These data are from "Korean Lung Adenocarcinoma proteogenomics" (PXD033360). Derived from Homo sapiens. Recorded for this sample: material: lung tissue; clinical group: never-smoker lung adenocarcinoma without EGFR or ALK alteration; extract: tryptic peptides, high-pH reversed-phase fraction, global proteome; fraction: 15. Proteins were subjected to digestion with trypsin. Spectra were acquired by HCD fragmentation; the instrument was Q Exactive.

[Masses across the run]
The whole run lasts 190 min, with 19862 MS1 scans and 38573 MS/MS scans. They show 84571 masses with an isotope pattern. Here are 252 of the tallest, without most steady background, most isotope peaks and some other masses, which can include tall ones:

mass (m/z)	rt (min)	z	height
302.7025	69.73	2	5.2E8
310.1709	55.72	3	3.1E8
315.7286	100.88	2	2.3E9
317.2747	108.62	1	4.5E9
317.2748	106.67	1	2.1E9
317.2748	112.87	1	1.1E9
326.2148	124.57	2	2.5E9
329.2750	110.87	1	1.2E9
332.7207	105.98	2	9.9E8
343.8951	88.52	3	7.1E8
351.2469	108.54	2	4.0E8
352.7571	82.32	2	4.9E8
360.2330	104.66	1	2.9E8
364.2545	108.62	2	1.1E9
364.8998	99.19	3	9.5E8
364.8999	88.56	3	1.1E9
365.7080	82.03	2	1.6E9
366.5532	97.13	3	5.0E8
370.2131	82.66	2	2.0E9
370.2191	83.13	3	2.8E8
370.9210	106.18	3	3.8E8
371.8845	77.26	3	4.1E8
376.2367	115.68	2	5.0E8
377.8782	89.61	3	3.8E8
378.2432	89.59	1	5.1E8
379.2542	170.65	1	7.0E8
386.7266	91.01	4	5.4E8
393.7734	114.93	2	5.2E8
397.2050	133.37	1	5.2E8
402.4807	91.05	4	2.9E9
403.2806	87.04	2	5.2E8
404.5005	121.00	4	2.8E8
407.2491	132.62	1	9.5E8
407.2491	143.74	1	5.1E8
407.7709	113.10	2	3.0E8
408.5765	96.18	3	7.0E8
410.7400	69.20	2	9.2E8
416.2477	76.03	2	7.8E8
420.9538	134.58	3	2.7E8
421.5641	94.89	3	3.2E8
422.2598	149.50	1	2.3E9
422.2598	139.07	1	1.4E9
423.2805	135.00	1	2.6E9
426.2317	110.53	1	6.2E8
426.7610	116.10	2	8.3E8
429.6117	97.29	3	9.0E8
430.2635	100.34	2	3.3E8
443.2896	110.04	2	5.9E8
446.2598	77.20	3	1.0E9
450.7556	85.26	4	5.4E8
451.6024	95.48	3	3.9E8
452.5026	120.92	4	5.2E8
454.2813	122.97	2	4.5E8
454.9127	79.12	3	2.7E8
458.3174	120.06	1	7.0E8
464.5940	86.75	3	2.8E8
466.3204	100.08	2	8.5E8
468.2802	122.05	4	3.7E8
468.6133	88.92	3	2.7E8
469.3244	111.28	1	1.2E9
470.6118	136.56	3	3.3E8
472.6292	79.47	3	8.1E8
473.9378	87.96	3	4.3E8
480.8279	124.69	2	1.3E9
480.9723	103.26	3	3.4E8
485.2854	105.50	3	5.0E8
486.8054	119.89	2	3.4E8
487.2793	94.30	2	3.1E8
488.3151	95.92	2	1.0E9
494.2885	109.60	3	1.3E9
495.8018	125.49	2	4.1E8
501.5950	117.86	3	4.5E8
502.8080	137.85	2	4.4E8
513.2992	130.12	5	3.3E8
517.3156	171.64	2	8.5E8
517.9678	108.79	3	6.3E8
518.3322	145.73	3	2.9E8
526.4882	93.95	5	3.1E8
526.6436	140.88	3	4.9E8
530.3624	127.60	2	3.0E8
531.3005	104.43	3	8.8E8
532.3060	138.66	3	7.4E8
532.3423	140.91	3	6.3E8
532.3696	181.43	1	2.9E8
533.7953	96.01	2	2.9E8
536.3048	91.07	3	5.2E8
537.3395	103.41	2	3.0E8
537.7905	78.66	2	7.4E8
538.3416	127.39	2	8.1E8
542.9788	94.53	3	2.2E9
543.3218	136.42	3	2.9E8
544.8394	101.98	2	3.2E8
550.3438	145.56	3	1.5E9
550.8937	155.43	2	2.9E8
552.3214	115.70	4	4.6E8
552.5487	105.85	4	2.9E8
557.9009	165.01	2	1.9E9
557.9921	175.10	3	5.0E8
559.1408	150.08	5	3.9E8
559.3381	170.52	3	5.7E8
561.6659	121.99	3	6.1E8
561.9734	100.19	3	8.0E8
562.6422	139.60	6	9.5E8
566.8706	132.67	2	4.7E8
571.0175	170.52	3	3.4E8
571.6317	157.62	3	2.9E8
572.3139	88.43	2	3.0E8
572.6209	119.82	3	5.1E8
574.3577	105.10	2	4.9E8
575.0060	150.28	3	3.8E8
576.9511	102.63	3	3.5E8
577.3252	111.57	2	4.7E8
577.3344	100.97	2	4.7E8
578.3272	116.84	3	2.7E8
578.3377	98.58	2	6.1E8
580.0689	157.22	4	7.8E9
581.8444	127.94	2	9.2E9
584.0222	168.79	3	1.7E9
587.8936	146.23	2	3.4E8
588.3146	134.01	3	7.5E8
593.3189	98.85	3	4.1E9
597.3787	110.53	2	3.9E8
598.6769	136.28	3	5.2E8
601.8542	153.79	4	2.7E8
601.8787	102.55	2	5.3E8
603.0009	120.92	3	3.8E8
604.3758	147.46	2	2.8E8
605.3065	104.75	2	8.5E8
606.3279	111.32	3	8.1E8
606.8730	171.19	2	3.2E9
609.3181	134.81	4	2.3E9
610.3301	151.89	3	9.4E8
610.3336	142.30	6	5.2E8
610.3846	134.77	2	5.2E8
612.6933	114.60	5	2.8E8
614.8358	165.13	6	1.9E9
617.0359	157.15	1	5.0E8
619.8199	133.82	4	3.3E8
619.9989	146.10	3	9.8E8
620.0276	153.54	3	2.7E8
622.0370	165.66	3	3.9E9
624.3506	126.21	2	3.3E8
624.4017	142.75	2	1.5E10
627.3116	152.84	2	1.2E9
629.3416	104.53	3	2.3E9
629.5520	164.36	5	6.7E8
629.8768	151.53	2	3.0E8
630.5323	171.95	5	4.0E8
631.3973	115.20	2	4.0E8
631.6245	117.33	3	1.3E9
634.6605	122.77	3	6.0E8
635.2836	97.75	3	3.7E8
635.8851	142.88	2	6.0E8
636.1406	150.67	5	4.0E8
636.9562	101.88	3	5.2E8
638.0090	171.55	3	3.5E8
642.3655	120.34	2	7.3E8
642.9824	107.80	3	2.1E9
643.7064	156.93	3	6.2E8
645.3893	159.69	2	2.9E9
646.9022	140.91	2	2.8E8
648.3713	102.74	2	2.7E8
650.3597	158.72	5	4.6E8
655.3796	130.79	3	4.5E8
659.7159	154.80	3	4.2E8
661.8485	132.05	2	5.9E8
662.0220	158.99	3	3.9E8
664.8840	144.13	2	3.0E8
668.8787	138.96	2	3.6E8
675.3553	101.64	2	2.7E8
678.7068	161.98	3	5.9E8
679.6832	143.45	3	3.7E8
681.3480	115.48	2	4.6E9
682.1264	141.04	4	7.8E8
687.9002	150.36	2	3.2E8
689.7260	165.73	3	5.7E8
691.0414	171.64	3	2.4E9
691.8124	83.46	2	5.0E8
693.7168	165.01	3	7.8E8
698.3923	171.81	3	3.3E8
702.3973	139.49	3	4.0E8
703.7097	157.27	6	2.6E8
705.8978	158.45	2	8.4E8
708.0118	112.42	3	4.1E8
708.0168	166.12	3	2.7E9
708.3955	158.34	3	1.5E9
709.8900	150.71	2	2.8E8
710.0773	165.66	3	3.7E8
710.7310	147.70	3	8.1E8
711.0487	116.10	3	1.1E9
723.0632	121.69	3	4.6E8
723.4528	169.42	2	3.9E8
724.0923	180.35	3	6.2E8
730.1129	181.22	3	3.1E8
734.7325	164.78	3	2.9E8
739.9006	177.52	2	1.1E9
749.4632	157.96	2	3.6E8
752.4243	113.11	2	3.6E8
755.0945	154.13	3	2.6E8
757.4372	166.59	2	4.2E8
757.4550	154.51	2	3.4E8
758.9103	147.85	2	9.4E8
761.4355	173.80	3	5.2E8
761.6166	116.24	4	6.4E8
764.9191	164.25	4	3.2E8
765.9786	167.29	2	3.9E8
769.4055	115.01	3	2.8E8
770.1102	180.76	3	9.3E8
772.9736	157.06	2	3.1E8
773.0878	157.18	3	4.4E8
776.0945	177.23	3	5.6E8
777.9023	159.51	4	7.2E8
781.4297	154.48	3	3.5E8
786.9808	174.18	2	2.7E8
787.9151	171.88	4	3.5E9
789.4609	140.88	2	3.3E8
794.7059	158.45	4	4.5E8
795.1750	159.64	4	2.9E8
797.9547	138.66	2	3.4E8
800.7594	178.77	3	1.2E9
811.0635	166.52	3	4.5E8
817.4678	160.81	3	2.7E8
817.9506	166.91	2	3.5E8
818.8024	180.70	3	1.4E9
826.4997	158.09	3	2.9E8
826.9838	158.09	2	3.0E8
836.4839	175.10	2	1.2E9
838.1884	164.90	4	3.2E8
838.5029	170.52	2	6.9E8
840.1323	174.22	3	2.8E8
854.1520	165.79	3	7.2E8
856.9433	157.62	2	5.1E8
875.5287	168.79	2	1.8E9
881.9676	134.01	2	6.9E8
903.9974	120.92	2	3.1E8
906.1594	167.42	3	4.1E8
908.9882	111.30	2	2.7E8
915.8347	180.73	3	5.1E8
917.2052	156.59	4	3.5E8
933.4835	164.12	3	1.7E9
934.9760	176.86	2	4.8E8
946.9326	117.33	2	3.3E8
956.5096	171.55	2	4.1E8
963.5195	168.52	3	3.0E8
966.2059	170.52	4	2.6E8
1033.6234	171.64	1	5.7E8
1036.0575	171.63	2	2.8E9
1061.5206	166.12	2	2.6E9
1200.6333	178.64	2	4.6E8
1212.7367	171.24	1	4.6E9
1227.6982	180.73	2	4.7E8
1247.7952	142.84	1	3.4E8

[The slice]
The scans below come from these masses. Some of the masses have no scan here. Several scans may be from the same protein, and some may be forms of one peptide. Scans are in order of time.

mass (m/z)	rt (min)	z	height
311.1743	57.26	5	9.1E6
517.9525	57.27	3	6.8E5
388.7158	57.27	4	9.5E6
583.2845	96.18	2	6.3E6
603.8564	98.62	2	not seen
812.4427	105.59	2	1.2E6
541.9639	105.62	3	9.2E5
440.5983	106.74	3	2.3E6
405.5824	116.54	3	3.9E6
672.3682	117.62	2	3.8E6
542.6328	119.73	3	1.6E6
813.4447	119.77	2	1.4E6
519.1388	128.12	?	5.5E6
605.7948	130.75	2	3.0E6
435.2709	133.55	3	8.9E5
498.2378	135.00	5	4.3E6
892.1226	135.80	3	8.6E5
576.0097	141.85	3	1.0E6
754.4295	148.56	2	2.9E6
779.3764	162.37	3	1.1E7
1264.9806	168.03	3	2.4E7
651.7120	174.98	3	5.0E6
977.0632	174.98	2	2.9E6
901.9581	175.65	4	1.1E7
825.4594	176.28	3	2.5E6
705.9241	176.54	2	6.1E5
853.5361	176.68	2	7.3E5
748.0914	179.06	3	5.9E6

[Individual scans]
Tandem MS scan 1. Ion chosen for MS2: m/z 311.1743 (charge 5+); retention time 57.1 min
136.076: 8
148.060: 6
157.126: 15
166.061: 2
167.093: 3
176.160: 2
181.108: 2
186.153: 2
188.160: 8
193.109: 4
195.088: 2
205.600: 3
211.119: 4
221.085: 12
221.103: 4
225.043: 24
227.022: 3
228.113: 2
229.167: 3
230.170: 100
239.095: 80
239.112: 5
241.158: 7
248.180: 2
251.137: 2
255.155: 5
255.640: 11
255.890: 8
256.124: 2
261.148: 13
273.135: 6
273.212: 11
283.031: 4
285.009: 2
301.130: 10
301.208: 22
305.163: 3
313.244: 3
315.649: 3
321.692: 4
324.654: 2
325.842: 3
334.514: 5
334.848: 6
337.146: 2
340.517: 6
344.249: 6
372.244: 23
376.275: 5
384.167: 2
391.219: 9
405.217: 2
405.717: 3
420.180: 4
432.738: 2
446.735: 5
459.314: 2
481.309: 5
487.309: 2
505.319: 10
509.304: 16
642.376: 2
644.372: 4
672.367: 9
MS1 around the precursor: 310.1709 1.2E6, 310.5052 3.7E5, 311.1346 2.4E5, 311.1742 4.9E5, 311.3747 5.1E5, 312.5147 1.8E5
Best candidate: (+229.16)-AAHYHTHK(+229.16)E (prob. 0.99)
Ion assignments:
136.08,imm Y
148.06,y(1)
230.17,intact tag
251.14,y(8)^5
255.16,b(3)^2
273.21,a(1)
301.21,b(1)
321.69,y(3)^2
344.25,a(2)
372.24,b(2)
405.22,b(5)^2
446.74,b(6)-18^2
481.31,a(3)
487.31,y(2)-18
505.32,y(2)
509.30,b(3)
642.38,y(3)
644.37,a(4)
672.37,b(4)

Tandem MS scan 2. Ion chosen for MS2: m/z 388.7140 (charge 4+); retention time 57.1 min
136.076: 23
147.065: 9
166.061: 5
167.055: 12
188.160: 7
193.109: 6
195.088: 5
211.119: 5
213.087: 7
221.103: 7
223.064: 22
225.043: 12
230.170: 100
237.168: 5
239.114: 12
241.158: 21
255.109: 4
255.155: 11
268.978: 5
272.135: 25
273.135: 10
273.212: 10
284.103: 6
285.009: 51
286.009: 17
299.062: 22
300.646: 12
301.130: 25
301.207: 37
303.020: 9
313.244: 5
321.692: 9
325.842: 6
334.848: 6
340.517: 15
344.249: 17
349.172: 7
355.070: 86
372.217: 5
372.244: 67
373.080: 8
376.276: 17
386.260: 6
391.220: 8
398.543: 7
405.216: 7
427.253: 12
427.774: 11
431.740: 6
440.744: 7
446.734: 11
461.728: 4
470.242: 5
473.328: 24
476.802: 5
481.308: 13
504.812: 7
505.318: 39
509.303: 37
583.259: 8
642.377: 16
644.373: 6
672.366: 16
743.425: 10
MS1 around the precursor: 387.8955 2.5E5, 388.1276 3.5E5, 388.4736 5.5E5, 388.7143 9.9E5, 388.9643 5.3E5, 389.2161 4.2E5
Same neutral mass as scan 1, at another charge and at about the same time. The peaks in common include that scan's b(2), b(3), b(3)^2, b(4), b(5)^2, y(2), y(3) and y(3)^2.
Best candidate: (+229.16)-AAHYHTHK(+229.16)E (prob. 0.90)
Ion assignments:
136.08,imm Y
230.17,intact tag
255.16,b(3)^2
273.21,a(1)
301.21,b(1)
321.69,y(3)^2
344.25,a(2)
372.22,y(4)^2
372.24,b(2)
405.22,b(5)^2
431.74,y(5)-18^2
440.74,y(5)^2
446.73,b(6)-18^2
481.31,a(3)
505.32,y(2)
509.30,b(3)
642.38,y(3)
644.37,a(4)
672.37,b(4)
743.43,y(4)

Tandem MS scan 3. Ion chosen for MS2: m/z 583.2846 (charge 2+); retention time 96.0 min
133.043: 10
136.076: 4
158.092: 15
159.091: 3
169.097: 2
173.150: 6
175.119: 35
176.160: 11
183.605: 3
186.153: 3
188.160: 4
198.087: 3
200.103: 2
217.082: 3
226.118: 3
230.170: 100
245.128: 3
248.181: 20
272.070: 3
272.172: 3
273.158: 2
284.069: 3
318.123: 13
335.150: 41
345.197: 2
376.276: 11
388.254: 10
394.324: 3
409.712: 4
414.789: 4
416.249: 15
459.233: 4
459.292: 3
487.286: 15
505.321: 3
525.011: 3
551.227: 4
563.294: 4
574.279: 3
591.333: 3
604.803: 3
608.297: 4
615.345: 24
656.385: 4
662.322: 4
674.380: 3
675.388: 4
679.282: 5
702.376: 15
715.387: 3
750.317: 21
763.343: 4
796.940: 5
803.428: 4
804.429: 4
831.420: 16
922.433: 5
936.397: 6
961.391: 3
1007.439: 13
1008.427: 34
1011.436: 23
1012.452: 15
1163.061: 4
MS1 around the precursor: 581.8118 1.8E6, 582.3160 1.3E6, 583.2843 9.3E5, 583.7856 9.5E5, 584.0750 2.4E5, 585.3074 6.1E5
Best candidate: (+229.16)-WAQSEC(+57.02)R (prob. 0.99)
Ion assignments:
133.04,imm C(cam)
158.09,y(1)-17
159.09,imm W
175.12,y(1)
230.17,intact tag
318.12,y(2)-17
335.15,y(2)
388.25,a(1)
416.25,b(1)
459.29,a(2)
487.29,b(2)
551.23,y(4)
574.28,prec-18^2
615.35,b(3)
674.38,a(4)
679.28,y(5)
702.38,b(4)
750.32,y(6)
803.43,a(5)
804.43,a(5)+i
831.42,b(5)

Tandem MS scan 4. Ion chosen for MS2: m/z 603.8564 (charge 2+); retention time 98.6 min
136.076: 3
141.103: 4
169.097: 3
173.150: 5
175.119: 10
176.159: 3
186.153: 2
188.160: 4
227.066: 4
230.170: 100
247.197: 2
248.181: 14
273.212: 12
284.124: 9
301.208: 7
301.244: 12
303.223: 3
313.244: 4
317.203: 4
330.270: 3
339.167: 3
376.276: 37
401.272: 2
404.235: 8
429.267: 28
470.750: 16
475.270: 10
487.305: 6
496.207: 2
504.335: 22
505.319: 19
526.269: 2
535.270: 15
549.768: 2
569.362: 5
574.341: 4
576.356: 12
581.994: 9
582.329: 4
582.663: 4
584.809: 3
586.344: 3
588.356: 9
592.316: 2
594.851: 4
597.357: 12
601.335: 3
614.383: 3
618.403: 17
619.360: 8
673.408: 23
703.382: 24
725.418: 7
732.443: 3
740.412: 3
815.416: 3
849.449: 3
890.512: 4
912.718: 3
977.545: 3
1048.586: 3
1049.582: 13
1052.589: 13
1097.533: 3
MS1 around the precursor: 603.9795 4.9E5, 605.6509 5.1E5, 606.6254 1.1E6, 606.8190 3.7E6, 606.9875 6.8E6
Best candidate: (+229.16)-SSALDQK(+229.16) (prob. 0.99)
Ion assignments:
230.17,intact tag
317.20,b(1)
376.28,y(1)
404.24,b(2)
475.27,b(3)
487.31,y(2)-17
504.34,y(2)
588.36,b(4)
594.85,prec-18^2
619.36,y(3)
703.38,b(5)
732.44,y(4)
890.51,y(6)

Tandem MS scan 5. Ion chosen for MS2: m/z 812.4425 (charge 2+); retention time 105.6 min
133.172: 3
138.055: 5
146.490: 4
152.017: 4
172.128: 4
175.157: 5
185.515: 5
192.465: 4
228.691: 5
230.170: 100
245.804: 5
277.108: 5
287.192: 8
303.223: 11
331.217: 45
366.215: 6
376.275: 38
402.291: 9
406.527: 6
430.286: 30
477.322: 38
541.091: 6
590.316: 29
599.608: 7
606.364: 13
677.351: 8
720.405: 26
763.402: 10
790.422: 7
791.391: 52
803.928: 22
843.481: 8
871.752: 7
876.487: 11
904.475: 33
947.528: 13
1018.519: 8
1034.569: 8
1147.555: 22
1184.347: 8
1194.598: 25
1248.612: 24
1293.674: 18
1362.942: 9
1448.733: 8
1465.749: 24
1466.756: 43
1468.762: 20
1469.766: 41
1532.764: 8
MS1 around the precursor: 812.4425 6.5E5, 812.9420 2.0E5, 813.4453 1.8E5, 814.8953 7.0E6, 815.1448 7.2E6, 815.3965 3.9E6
Best candidate: (+229.16)-TVC(+57.02)SNINETK(+229.16) (prob. 0.99)
Ion assignments:
230.17,intact tag
303.22,a(1)
331.22,b(1)
376.28,y(1)
402.29,a(2)
430.29,b(2)
477.32,y(2)
590.32,b(3)
606.36,y(3)
677.35,b(4)
720.41,y(4)
791.39,b(5)
803.93,prec-17^2
904.48,b(6)
947.53,y(6)
1018.52,b(7)
1034.57,y(7)
1147.56,b(8)
1194.60,y(8)
1248.61,b(9)
1293.67,y(9)

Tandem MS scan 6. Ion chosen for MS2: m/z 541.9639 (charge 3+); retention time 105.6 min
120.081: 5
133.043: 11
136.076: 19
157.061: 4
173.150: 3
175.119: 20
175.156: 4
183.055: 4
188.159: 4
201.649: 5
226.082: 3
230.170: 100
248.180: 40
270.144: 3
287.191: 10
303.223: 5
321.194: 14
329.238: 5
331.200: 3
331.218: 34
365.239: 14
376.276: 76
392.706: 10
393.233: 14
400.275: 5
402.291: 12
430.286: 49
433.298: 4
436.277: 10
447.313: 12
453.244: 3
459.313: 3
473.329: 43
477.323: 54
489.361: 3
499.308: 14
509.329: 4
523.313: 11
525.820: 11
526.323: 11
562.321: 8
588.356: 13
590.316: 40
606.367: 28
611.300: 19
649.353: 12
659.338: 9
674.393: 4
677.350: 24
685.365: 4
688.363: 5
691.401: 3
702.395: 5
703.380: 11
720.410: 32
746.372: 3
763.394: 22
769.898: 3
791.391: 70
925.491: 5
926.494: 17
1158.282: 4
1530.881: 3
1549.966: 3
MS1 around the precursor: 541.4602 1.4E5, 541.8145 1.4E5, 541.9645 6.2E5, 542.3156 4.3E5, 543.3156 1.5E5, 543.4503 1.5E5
Same neutral mass as scan 5, in a different charge state and at about the same time. The peaks in common include that scan's b(2), b(3), b(4), b(5), y(1), y(2), y(3) and y(4).
Best candidate: (+229.16)-TVC(+57.02)SNINETK(+229.16) (prob. 0.99)
Ion assignments:
133.04,imm C(cam)
230.17,intact tag
303.22,a(1)
331.22,b(1)
376.28,y(1)
402.29,a(2)
430.29,b(2)
459.31,y(2)-18
477.32,y(2)
562.32,a(3)
588.36,y(3)-18
590.32,b(3)
606.37,y(3)
649.35,a(4)
659.34,b(4)-18
677.35,b(4)
702.40,y(4)-18
703.38,y(4)-17
720.41,y(4)
763.39,a(5)
791.39,b(5)

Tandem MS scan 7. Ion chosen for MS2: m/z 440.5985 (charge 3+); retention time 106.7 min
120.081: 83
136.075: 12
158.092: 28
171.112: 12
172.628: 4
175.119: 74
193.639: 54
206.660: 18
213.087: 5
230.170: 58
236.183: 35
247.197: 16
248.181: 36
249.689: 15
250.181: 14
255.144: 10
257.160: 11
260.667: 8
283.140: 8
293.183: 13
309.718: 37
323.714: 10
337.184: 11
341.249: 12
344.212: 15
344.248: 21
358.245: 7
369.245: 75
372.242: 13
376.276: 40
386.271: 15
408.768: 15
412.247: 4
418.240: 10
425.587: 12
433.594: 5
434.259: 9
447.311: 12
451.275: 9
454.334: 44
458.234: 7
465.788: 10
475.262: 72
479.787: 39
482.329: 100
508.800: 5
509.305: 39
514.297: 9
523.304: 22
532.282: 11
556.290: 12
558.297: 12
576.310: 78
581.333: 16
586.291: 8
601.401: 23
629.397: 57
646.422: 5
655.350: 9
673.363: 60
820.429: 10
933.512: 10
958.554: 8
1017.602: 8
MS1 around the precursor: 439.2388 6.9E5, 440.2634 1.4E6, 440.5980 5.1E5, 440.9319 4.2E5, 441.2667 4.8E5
Best candidate: (+229.16)-RLFPTGGSVR with an M+1 precursor (prob. 0.99)
Ion assignments:
120.08,imm F
158.09,y(1)-17
175.12,y(1)
193.64,b(1)^2
230.17,intact tag
250.18,b(2)^2
257.16,y(2)-17
323.71,b(3)^2
337.18,y(7)^2
372.24,b(4)^2
386.27,b(1)
418.24,y(4)
434.26,prec-18^3
451.28,b(6)^2
458.23,y(5)-17
475.26,y(5)
479.79,b(7)^2
482.33,b(2)-17
514.30,b(8)-18^2
523.30,b(8)^2
558.30,y(6)-18
576.31,y(6)
629.40,b(3)-17
646.42,b(3)
655.35,y(7)-18
673.36,y(7)
820.43,y(8)
933.51,y(9)

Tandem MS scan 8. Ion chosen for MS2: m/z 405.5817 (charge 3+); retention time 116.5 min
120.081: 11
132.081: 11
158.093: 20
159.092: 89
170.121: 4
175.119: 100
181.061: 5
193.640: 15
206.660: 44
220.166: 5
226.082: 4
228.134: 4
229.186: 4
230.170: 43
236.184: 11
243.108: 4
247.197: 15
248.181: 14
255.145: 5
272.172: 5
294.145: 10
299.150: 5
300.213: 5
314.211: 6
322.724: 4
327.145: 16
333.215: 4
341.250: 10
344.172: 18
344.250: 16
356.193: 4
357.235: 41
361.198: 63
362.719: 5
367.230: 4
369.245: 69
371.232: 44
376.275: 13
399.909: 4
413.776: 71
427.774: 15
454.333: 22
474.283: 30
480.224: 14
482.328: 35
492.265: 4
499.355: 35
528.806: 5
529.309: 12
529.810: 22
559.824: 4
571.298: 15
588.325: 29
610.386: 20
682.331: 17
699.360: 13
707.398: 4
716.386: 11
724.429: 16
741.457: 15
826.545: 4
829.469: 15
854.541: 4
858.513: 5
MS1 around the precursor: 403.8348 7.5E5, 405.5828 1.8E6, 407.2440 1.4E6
Best candidate: (+229.16)-RLQNLWR (prob. 0.99)
Ion assignments:
158.09,y(1)-17
159.09,imm W
175.12,y(1)
193.64,b(1)^2
228.13,int. NL
230.17,intact tag
243.11,int. QN
314.21,b(3)^2
344.17,y(2)-17
356.19,int. LQN
361.20,y(2)
362.72,b(4)-17^2
371.23,b(4)^2
399.91,prec-17^3
427.77,b(5)^2
474.28,y(3)
482.33,b(2)-17
499.36,b(2)
571.30,y(4)-17
588.33,y(4)
610.39,b(3)-17
699.36,y(5)-17
716.39,y(5)
724.43,b(4)-17
741.46,b(4)
826.55,a(5)
829.47,y(6)
854.54,b(5)

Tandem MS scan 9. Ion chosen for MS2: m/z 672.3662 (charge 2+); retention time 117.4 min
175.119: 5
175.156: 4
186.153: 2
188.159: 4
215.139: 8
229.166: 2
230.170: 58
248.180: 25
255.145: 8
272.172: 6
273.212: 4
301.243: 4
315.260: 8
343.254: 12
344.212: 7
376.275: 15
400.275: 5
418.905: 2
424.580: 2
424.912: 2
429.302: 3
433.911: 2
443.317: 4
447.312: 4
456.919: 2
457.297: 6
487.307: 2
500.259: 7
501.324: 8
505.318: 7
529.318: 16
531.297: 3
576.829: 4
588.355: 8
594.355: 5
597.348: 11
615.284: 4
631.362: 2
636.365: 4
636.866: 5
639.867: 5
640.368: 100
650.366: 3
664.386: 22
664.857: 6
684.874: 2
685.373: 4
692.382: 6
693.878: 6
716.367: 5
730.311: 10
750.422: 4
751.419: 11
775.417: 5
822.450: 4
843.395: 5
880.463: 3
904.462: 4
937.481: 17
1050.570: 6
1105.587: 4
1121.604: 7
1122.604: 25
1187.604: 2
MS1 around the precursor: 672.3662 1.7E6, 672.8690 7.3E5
Best candidate: (+229.16)-LGEYM(+15.99)EK(+229.16) (prob. 0.90)
Ion assignments:
230.17,intact tag
315.26,a(1)
343.25,b(1)
376.28,y(1)
400.28,b(2)
487.31,y(2)-18
501.32,a(3)
505.32,y(2)
529.32,b(3)
588.36,y(3)-64
640.37,prec-64^2
664.39,a(4)
692.38,b(4)
751.42,y(4)-64
775.42,b(5)-64
880.46,y(5)-64
904.46,b(6)-64
937.48,y(6)-64

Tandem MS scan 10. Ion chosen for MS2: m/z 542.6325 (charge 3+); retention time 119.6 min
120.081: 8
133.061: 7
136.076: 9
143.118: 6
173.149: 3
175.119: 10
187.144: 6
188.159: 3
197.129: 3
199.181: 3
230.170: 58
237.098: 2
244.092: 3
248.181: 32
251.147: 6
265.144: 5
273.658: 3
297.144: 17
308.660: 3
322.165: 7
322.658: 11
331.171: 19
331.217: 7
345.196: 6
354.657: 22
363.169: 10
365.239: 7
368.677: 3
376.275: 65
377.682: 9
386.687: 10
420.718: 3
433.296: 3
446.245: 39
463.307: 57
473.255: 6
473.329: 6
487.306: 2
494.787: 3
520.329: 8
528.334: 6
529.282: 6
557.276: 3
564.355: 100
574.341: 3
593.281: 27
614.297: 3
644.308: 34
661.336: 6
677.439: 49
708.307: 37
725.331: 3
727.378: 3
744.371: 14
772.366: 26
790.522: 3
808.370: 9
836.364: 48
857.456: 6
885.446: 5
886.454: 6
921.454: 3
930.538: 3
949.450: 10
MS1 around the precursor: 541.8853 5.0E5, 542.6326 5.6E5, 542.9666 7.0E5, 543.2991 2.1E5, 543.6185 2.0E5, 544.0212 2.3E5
Best candidate: (+229.16)-TDM(+15.99)DQIITSK(+229.16) (prob. 0.99)
Ion assignments:
230.17,intact tag
244.09,int. DQ
331.22,b(1)
376.28,y(1)
446.25,b(2)
463.31,y(2)
529.28,b(3)-64
564.36,y(3)
593.28,b(3)
644.31,b(4)-64
677.44,y(4)
708.31,b(4)
772.37,b(5)-64
790.52,y(5)
808.37,a(5)
836.36,b(5)
885.45,b(6)-64
886.45,b(6)-64+i
921.45,a(6)
949.45,b(6)

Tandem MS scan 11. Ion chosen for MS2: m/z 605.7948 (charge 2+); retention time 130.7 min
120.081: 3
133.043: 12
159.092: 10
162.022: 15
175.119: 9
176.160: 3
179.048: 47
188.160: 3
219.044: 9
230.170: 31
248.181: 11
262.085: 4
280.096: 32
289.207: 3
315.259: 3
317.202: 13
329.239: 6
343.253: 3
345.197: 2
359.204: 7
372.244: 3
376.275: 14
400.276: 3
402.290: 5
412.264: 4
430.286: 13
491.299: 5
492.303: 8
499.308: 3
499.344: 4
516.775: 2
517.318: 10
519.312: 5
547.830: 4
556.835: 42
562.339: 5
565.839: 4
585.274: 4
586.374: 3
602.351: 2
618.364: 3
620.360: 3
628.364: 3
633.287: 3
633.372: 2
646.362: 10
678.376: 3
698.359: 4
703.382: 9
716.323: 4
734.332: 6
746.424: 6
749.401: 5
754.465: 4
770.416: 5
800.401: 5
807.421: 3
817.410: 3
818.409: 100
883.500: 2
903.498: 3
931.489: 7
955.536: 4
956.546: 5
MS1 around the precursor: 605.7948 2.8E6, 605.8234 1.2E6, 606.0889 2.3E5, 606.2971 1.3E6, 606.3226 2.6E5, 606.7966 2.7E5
Best candidate: no confident match

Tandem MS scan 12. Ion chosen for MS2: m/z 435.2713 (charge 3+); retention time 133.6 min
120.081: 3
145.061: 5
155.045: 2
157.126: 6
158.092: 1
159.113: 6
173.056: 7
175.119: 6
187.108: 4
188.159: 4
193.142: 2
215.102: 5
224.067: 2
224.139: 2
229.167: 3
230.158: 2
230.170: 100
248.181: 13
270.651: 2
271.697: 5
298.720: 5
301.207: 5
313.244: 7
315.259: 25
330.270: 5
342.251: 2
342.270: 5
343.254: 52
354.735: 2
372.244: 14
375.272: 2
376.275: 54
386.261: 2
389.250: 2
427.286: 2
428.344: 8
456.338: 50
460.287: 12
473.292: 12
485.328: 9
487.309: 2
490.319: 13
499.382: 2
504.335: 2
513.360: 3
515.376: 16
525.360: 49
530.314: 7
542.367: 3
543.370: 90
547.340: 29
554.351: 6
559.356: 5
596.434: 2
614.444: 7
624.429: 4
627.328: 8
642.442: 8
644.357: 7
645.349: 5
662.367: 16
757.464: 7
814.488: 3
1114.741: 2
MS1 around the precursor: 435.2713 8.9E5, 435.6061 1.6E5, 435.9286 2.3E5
Best candidate: (+229.16)-ILSVDGNK(+229.16) (prob. 0.99)
Ion assignments:
145.06,int. DG-28
159.11,int. SV-28
173.06,int. DG
187.11,int. SV
215.10,int. VD
230.17,intact tag
315.26,a(1)
343.25,b(1)
376.28,y(1)
428.34,a(2)
456.34,b(2)
473.29,y(2)-17
490.32,y(2)
515.38,a(3)
525.36,b(3)-18
530.31,y(3)-17
543.37,b(3)
547.34,y(3)
614.44,a(4)
624.43,b(4)-18
642.44,b(4)
644.36,y(4)-18
662.37,y(4)
757.46,b(5)
814.49,b(6)

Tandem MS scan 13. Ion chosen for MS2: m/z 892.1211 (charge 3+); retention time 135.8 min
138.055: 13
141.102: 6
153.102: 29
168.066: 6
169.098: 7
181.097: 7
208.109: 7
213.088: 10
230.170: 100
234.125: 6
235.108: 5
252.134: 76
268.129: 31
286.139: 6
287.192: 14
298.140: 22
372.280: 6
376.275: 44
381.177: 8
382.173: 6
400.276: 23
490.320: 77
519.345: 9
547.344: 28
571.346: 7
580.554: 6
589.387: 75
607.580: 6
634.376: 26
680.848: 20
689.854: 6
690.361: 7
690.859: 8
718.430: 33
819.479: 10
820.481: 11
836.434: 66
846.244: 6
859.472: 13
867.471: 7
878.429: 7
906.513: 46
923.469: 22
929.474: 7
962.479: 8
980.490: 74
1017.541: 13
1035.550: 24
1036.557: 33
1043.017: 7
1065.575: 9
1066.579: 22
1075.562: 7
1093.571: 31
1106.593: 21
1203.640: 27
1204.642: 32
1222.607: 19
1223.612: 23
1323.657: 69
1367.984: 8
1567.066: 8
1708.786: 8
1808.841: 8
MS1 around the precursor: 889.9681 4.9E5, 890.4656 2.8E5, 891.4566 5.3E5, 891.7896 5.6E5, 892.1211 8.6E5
Best candidate: (+229.16)-GLFSSDSGIEM(+15.99)TPAESTEVNK(+229.16) with an M+1 precursor (prob. 0.90)
Ion assignments:
141.10,int. PA-28
169.10,int. PA
230.17,intact tag
235.11,int. FS
287.19,b(1)
298.14,int. PAE
372.28,a(2)
376.28,y(1)
400.28,b(2)
490.32,y(2)
519.35,a(3)
547.34,b(3)
589.39,y(3)
634.38,b(4)
718.43,y(4)
819.48,y(5)
820.48,y(5)+i
836.43,b(6)
906.51,y(6)
923.47,b(7)
962.48,b(8)-18
980.49,b(8)
1017.54,y(7)-18
1035.55,y(7)
1036.56,y(7)+i
1065.58,a(9)
1066.58,a(9)+i
1075.56,b(9)-18
1093.57,b(9)
1106.59,y(8)
1203.64,y(9)
1204.64,y(9)+i
1222.61,b(10)
1223.61,b(10)+i

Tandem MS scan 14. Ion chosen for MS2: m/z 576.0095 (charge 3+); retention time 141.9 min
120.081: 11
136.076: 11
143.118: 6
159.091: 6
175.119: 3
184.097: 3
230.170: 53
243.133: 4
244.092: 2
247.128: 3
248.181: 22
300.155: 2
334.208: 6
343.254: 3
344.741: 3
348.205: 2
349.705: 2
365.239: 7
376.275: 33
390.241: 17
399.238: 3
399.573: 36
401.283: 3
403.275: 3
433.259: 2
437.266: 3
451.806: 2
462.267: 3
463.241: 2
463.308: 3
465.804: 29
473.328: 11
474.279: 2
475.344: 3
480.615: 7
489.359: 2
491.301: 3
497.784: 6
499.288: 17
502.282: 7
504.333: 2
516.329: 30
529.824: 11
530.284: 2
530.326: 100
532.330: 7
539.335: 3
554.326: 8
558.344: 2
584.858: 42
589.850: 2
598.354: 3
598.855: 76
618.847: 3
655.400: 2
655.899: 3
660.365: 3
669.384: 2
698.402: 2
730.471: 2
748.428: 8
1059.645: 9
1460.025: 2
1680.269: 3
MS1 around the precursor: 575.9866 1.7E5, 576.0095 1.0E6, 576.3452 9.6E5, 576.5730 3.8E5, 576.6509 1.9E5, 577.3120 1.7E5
Best candidate: (+229.16)-TK(+229.16)LEEHLEGIV (prob. 0.99)
Ion assignments:
230.17,intact tag
300.16,int. LEG
344.74,b(2)^2
401.28,b(3)^2
465.80,b(4)^2
589.85,b(6)-18^2
598.86,b(6)^2
655.40,b(7)^2
655.90,b(7)^2+i
698.40,y(10)^2
748.43,b(9)^2
1059.65,b(5)

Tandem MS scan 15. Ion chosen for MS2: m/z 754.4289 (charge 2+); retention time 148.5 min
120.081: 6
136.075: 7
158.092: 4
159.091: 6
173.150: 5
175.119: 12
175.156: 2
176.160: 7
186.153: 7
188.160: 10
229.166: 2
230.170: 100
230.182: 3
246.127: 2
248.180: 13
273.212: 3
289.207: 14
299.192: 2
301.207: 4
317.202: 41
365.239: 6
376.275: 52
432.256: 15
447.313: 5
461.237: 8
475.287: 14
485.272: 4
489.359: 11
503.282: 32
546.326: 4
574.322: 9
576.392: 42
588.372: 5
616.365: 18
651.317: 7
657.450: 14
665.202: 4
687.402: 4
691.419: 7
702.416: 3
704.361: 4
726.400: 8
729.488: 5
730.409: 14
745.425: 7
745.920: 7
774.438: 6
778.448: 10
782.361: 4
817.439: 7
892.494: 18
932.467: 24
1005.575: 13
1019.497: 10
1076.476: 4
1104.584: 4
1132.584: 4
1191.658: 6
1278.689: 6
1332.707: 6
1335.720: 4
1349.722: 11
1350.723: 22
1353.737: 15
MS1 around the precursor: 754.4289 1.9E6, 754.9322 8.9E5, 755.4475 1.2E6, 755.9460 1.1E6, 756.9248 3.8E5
Best candidate: (+229.16)-SWLNSDSLK(+229.16) (prob. 0.99)
Ion assignments:
159.09,imm W
230.17,intact tag
289.21,a(1)
317.20,b(1)
376.28,y(1)
475.29,a(2)
485.27,b(2)-18
489.36,y(2)
503.28,b(2)
576.39,y(3)
588.37,a(3)
616.37,b(3)
691.42,y(4)
702.42,a(4)
730.41,b(4)
745.43,prec-18^2
745.92,prec-17^2
778.45,y(5)
817.44,b(5)
892.49,y(6)
932.47,b(6)
1005.58,y(7)
1019.50,b(7)
1104.58,a(8)
1132.58,b(8)
1191.66,y(8)

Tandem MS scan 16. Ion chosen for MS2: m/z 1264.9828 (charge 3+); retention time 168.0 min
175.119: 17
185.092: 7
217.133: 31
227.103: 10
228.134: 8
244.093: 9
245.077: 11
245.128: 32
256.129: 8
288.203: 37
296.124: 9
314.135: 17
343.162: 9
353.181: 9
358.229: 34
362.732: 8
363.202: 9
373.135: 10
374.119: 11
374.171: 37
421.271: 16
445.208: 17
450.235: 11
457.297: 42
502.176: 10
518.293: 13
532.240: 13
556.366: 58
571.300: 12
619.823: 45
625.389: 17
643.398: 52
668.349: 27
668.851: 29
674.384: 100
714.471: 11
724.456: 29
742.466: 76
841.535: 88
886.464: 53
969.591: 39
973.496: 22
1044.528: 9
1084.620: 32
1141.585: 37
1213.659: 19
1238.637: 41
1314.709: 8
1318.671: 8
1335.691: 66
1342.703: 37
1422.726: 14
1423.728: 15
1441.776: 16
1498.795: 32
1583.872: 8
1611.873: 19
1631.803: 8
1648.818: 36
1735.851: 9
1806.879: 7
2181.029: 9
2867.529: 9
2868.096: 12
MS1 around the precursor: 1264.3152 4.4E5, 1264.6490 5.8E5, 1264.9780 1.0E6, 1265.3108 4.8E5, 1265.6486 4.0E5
Best candidate: (+229.16)-QVVSVVQDEEVGLPFEASPESPPPASPDGVTEIR with an M+2 precursor (prob. 0.99)
Ion assignments:
175.12,y(1)
185.09,int. SP
217.13,int. PF-28
227.10,int. PE
228.13,int. VQ
244.09,int. QD
245.08,int. DE
245.13,int. PF
256.13,int. ASP
288.20,y(2)
296.12,int. SPE-18
314.14,int. SPE
343.16,int. VQD
353.18,int. PPAS
358.23,b(1)
363.20,int. PPPA
373.14,int. QDE
374.12,int. DEE
374.17,int. PFE
445.21,int. PFEA
450.24,int. PPPAS
457.30,b(2)
502.18,int. QDEE
518.29,y(4)
532.24,int. PFEAS
556.37,b(3)
571.30,y(11)^2
619.82,y(12)^2
625.39,b(4)-18
643.40,b(4)
668.35,y(13)^2
668.85,y(13)^2+i
674.38,y(6)
714.47,a(5)
724.46,b(5)-18
742.47,b(5)
841.54,b(6)
886.46,y(8)
969.59,b(7)
973.50,y(9)
1044.53,y(10)
1084.62,b(8)
1141.59,y(11)
1213.66,b(9)
1238.64,y(12)
1314.71,a(10)
1318.67,y(13)-17
1335.69,y(13)
1342.70,b(10)
1422.73,y(14)
1423.73,y(14)+i
1441.78,b(11)
1498.80,b(12)
1611.87,b(13)
1631.80,y(16)-17
1648.82,y(16)
1735.85,y(17)
1806.88,y(18)

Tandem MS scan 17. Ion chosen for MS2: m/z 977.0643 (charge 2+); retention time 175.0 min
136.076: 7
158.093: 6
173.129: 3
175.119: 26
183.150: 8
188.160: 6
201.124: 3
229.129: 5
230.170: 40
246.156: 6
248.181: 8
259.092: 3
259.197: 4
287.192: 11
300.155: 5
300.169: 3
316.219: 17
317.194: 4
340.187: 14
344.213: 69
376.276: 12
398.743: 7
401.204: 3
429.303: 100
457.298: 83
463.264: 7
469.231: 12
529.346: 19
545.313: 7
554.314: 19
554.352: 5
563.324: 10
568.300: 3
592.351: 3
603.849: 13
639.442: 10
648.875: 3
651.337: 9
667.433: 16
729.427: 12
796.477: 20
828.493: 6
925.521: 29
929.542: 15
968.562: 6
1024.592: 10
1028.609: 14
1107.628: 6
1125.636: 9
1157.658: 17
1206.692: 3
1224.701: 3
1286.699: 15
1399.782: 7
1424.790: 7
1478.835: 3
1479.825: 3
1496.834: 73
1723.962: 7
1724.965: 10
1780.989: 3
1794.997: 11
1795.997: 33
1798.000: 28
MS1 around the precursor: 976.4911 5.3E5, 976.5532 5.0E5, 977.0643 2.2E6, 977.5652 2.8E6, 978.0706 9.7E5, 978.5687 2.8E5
Best candidate: (+229.16)-GGLPLEEVTVAEVLAAR (prob. 0.99)
Ion assignments:
158.09,y(1)-17
173.13,int. VT-28
175.12,y(1)
201.12,int. VT
229.13,y(2)-17
230.17,intact tag
246.16,y(2)
259.09,int. EE
259.20,a(1)
287.19,b(1)
300.16,int. VAE
300.17,y(3)-17
316.22,a(2)
317.19,y(3)
340.19,int. PLE
344.21,b(2)
401.20,int. TVAE
429.30,a(3)
457.30,b(3)
469.23,int. PLEE
529.35,y(5)
554.35,b(4)
568.30,int. PLEEV
639.44,a(5)
667.43,b(5)
729.43,y(7)
796.48,b(6)
828.49,y(8)
925.52,b(7)
929.54,y(9)
968.56,prec-17^2
1024.59,b(8)
1028.61,y(10)
1107.63,b(9)-18
1125.64,b(9)
1157.66,y(11)
1206.69,b(10)-18
1224.70,b(10)
1286.70,y(12)
1399.78,y(13)
1424.79,b(12)
1478.84,y(14)-18
1496.83,y(14)

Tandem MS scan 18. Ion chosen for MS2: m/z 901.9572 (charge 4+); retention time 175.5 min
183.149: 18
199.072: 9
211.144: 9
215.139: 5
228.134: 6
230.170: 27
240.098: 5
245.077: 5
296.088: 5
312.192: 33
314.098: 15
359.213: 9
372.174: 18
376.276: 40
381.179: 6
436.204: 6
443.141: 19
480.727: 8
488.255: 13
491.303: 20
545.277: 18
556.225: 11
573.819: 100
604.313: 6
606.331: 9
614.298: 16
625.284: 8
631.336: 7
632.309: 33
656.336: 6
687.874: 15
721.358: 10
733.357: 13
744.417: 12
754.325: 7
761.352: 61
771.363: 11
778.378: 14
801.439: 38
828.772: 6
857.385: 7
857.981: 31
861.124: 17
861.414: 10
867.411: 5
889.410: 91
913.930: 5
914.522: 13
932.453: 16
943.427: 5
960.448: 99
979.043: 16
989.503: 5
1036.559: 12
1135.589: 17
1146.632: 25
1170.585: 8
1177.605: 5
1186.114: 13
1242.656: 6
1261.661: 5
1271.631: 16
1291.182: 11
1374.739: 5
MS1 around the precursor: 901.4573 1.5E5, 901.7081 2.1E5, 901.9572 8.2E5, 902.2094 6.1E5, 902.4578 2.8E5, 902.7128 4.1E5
Best candidate: (+229.16)-EEGSEQAPLM(+15.99)SEDELINIIDGVLRDDDK(+229.16) (prob. 0.99)
Ion assignments:
183.15,int. PL-28
211.14,int. PL
228.13,int. IN
230.17,intact tag
245.08,int. ED
359.21,b(1)
376.28,y(1)
488.26,b(2)
491.30,y(2)
545.28,b(3)
573.82,y(8)^2
604.31,a(4)
606.33,y(3)
614.30,b(4)-18
631.34,y(9)^2
632.31,b(4)
687.87,y(10)^2
721.36,y(4)
733.36,a(5)
744.42,y(11)^2
761.35,b(5)
801.44,y(12)^2
857.98,y(13)^2
861.41,a(6)
889.41,b(6)
914.52,y(14)^2
932.45,a(7)
943.43,b(7)-17
960.45,b(7)
979.04,y(15)^2
1036.56,y(16)^2
1135.59,y(18)-18^2
1146.63,y(8)
1170.59,b(9)
1261.66,y(9)
1374.74,y(10)

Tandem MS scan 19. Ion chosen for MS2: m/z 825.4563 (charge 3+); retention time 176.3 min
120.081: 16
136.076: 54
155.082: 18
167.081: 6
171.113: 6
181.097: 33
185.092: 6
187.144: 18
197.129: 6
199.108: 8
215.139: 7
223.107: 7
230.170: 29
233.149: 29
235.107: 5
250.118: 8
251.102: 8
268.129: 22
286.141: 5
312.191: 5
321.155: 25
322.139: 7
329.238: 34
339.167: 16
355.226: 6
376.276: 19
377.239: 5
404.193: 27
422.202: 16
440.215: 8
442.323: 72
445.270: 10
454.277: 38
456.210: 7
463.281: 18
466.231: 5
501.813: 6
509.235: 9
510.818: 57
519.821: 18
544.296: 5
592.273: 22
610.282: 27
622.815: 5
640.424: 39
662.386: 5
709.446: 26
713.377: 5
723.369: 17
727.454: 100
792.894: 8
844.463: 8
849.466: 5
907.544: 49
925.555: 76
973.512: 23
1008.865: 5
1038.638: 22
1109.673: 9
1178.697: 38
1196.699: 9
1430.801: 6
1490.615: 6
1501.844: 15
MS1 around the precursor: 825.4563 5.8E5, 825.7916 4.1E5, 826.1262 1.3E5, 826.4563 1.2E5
Best candidate: (+229.16)-VLPTSPTLASYAAPGPSTSTITI (prob. 0.99)
Ion assignments:
136.08,imm Y
155.08,int. PG
167.08,int. SP-18
171.11,int. PT-28
181.10,int. PT-18
185.09,int. SP
199.11,int. PT
215.14,y(2)-18
223.11,int. SY-28
230.17,intact tag
233.15,y(2)
235.11,int. YA
251.10,int. SY
268.13,int. PTS-18
286.14,int. PTS
312.19,int. LPT
322.14,int. ASY
329.24,b(1)
339.17,int. PGPS
440.22,int. PGPST
442.32,b(2)
640.42,b(4)
709.45,b(5)-18
727.45,b(5)
907.54,b(7)-18
925.56,b(7)
973.51,y(10)
1038.64,b(8)
1109.67,b(9)
1178.70,b(10)-18
1196.70,b(10)
1430.80,b(12)
1501.84,b(13)

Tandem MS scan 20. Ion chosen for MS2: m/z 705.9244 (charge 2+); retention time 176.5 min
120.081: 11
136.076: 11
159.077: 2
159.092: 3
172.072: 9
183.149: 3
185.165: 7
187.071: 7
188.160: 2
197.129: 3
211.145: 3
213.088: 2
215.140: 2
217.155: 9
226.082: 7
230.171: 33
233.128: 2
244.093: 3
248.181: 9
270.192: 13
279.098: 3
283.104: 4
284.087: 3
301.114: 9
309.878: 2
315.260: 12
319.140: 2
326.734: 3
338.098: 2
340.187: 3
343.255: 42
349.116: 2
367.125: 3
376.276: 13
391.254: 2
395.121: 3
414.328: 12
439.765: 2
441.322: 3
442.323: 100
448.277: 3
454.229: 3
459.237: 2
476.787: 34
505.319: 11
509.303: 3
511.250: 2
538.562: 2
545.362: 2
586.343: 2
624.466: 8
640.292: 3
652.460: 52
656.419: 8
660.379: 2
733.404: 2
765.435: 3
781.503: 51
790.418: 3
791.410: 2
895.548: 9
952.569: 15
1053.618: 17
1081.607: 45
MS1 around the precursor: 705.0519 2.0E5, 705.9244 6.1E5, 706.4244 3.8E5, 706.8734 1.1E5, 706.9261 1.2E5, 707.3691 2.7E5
Best candidate: (+229.16)-IVPLENGEIVV (prob. 0.99)
Ion assignments:
159.08,int. GE-28
172.07,int. NG
183.15,int. PL-28
187.07,int. GE
197.13,int. VP
211.15,int. PL
217.16,y(2)
226.08,int. EN-18
230.17,intact tag
244.09,int. EN
283.10,int. ENG-18
301.11,int. ENG
315.26,a(1)
340.19,int. PLE
343.26,b(1)
414.33,a(2)
442.32,b(2)
454.23,int. PLEN
511.25,int. PLENG
624.47,a(4)
640.29,int. PLENGE
652.46,b(4)
781.50,b(5)
895.55,b(6)
952.57,b(7)
1053.62,a(8)
1081.61,b(8)

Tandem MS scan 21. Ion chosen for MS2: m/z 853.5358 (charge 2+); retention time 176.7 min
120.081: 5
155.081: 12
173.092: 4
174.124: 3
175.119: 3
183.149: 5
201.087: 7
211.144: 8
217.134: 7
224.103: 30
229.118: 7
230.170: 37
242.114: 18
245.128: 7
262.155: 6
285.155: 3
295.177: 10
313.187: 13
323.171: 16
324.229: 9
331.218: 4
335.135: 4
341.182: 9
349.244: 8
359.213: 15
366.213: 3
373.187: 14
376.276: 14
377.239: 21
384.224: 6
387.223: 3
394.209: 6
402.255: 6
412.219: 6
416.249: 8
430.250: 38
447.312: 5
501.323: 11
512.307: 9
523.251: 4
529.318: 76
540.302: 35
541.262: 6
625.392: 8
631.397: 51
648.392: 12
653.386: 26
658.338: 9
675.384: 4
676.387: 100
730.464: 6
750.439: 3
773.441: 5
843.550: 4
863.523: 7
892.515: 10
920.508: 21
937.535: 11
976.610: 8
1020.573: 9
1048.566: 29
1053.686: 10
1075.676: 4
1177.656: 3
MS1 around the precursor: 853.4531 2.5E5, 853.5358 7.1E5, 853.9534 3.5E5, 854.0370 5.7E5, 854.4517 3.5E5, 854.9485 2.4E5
Best candidate: (+229.16)-FYLPILVPSAK(+229.16) (prob. 0.99)
Ion assignments:
120.08,imm F
230.17,intact tag
324.23,int. LPI
349.24,a(1)
376.28,y(1)
377.24,b(1)
447.31,y(2)
512.31,a(2)
540.30,b(2)
625.39,a(3)
631.40,y(4)
653.39,b(3)
730.46,y(5)
750.44,b(4)
843.55,y(6)
863.52,b(5)
976.61,b(6)
1053.69,y(8)
1075.68,b(7)

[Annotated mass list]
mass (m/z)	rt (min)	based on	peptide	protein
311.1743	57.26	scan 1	(+229.16)-AAHYHTHK(+229.16)E	S100A12
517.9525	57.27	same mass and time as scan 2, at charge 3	(+229.16)-AAHYHTHK(+229.16)E	S100A12
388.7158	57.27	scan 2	(+229.16)-AAHYHTHK(+229.16)E	S100A12
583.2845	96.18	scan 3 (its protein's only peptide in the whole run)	(+229.16)-WAQSEC(+57.02)R	COG6 (rests on one peptide)
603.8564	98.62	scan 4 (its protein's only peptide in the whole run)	(+229.16)-SSALDQK(+229.16)	SPEN (rests on one peptide)
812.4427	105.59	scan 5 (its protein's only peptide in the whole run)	(+229.16)-TVC(+57.02)SNINETK(+229.16)	PREX1 (rests on one peptide)
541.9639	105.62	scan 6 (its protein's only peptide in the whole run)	(+229.16)-TVC(+57.02)SNINETK(+229.16)	PREX1 (rests on one peptide)
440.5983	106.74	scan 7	(+229.16)-RLFPTGGSVR with an M+1 precursor	LAMA5
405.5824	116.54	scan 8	(+229.16)-RLQNLWR	SUPT5H
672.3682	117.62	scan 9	(+229.16)-LGEYM(+15.99)EK(+229.16)	NIBAN2
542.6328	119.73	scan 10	(+229.16)-TDM(+15.99)DQIITSK(+229.16)	NIBAN2
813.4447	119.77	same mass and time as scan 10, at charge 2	(+229.16)-TDM(+15.99)DQIITSK(+229.16)	NIBAN2
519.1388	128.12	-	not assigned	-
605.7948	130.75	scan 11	not assigned	-
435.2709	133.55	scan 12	(+229.16)-ILSVDGNK(+229.16)	SUPT5H
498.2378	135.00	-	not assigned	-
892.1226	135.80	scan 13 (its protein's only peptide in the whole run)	(+229.16)-GLFSSDSGIEM(+15.99)TPAESTEVNK(+229.16) with an M+1 precursor	RTN1 (rests on one peptide)
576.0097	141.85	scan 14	(+229.16)-TK(+229.16)LEEHLEGIV	S100A12
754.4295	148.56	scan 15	(+229.16)-SWLNSDSLK(+229.16)	GLT8D1
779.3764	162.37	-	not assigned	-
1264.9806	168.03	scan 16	(+229.16)-QVVSVVQDEEVGLPFEASPESPPPASPDGVTEIR with an M+2 precursor	NIBAN2
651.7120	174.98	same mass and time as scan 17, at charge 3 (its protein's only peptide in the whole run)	(+229.16)-GGLPLEEVTVAEVLAAR	ARSA (rests on one peptide)
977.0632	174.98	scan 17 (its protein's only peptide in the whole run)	(+229.16)-GGLPLEEVTVAEVLAAR	ARSA (rests on one peptide)
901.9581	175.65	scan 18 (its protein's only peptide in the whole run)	(+229.16)-EEGSEQAPLM(+15.99)SEDELINIIDGVLRDDDK(+229.16)	MCFD2 (rests on one peptide)
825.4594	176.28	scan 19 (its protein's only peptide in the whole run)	(+229.16)-VLPTSPTLASYAAPGPSTSTITI	RGP1 (rests on one peptide)
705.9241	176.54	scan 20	(+229.16)-IVPLENGEIVV	LAMA5
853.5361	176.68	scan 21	(+229.16)-FYLPILVPSAK(+229.16)	GLT8D1
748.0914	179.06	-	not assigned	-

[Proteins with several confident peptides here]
- Scans 1, 2 and 14: 2 peptides of Protein S100-A12 (S100A12, P80511). These scans cover residues 2-12 and 84-92 of its 92 residues.
- Scans 7 and 20: 2 peptides of Laminin subunit alpha-5 (LAMA5, O15230). These scans cover residues 222-232 and 3079-3088 of its 3695 residues.
- Scans 8 and 12: 2 peptides of Transcription elongation factor SPT5 (SUPT5H, O00267). These scans cover residues 124-130 and 440-447 of its 1087 residues.
- Scans 9, 10 and 16: 3 peptides of Protein Niban 2 (NIBAN2, Q96TA1). These scans cover residues 307-316, 385-391 and 621-654 of its 746 residues.
- Scans 15 and 21: 2 peptides of Glycosyltransferase 8 domain-containing protein 1 (GLT8D1, Q68CQ7). These scans cover residues 111-119 and 155-165 of its 371 residues.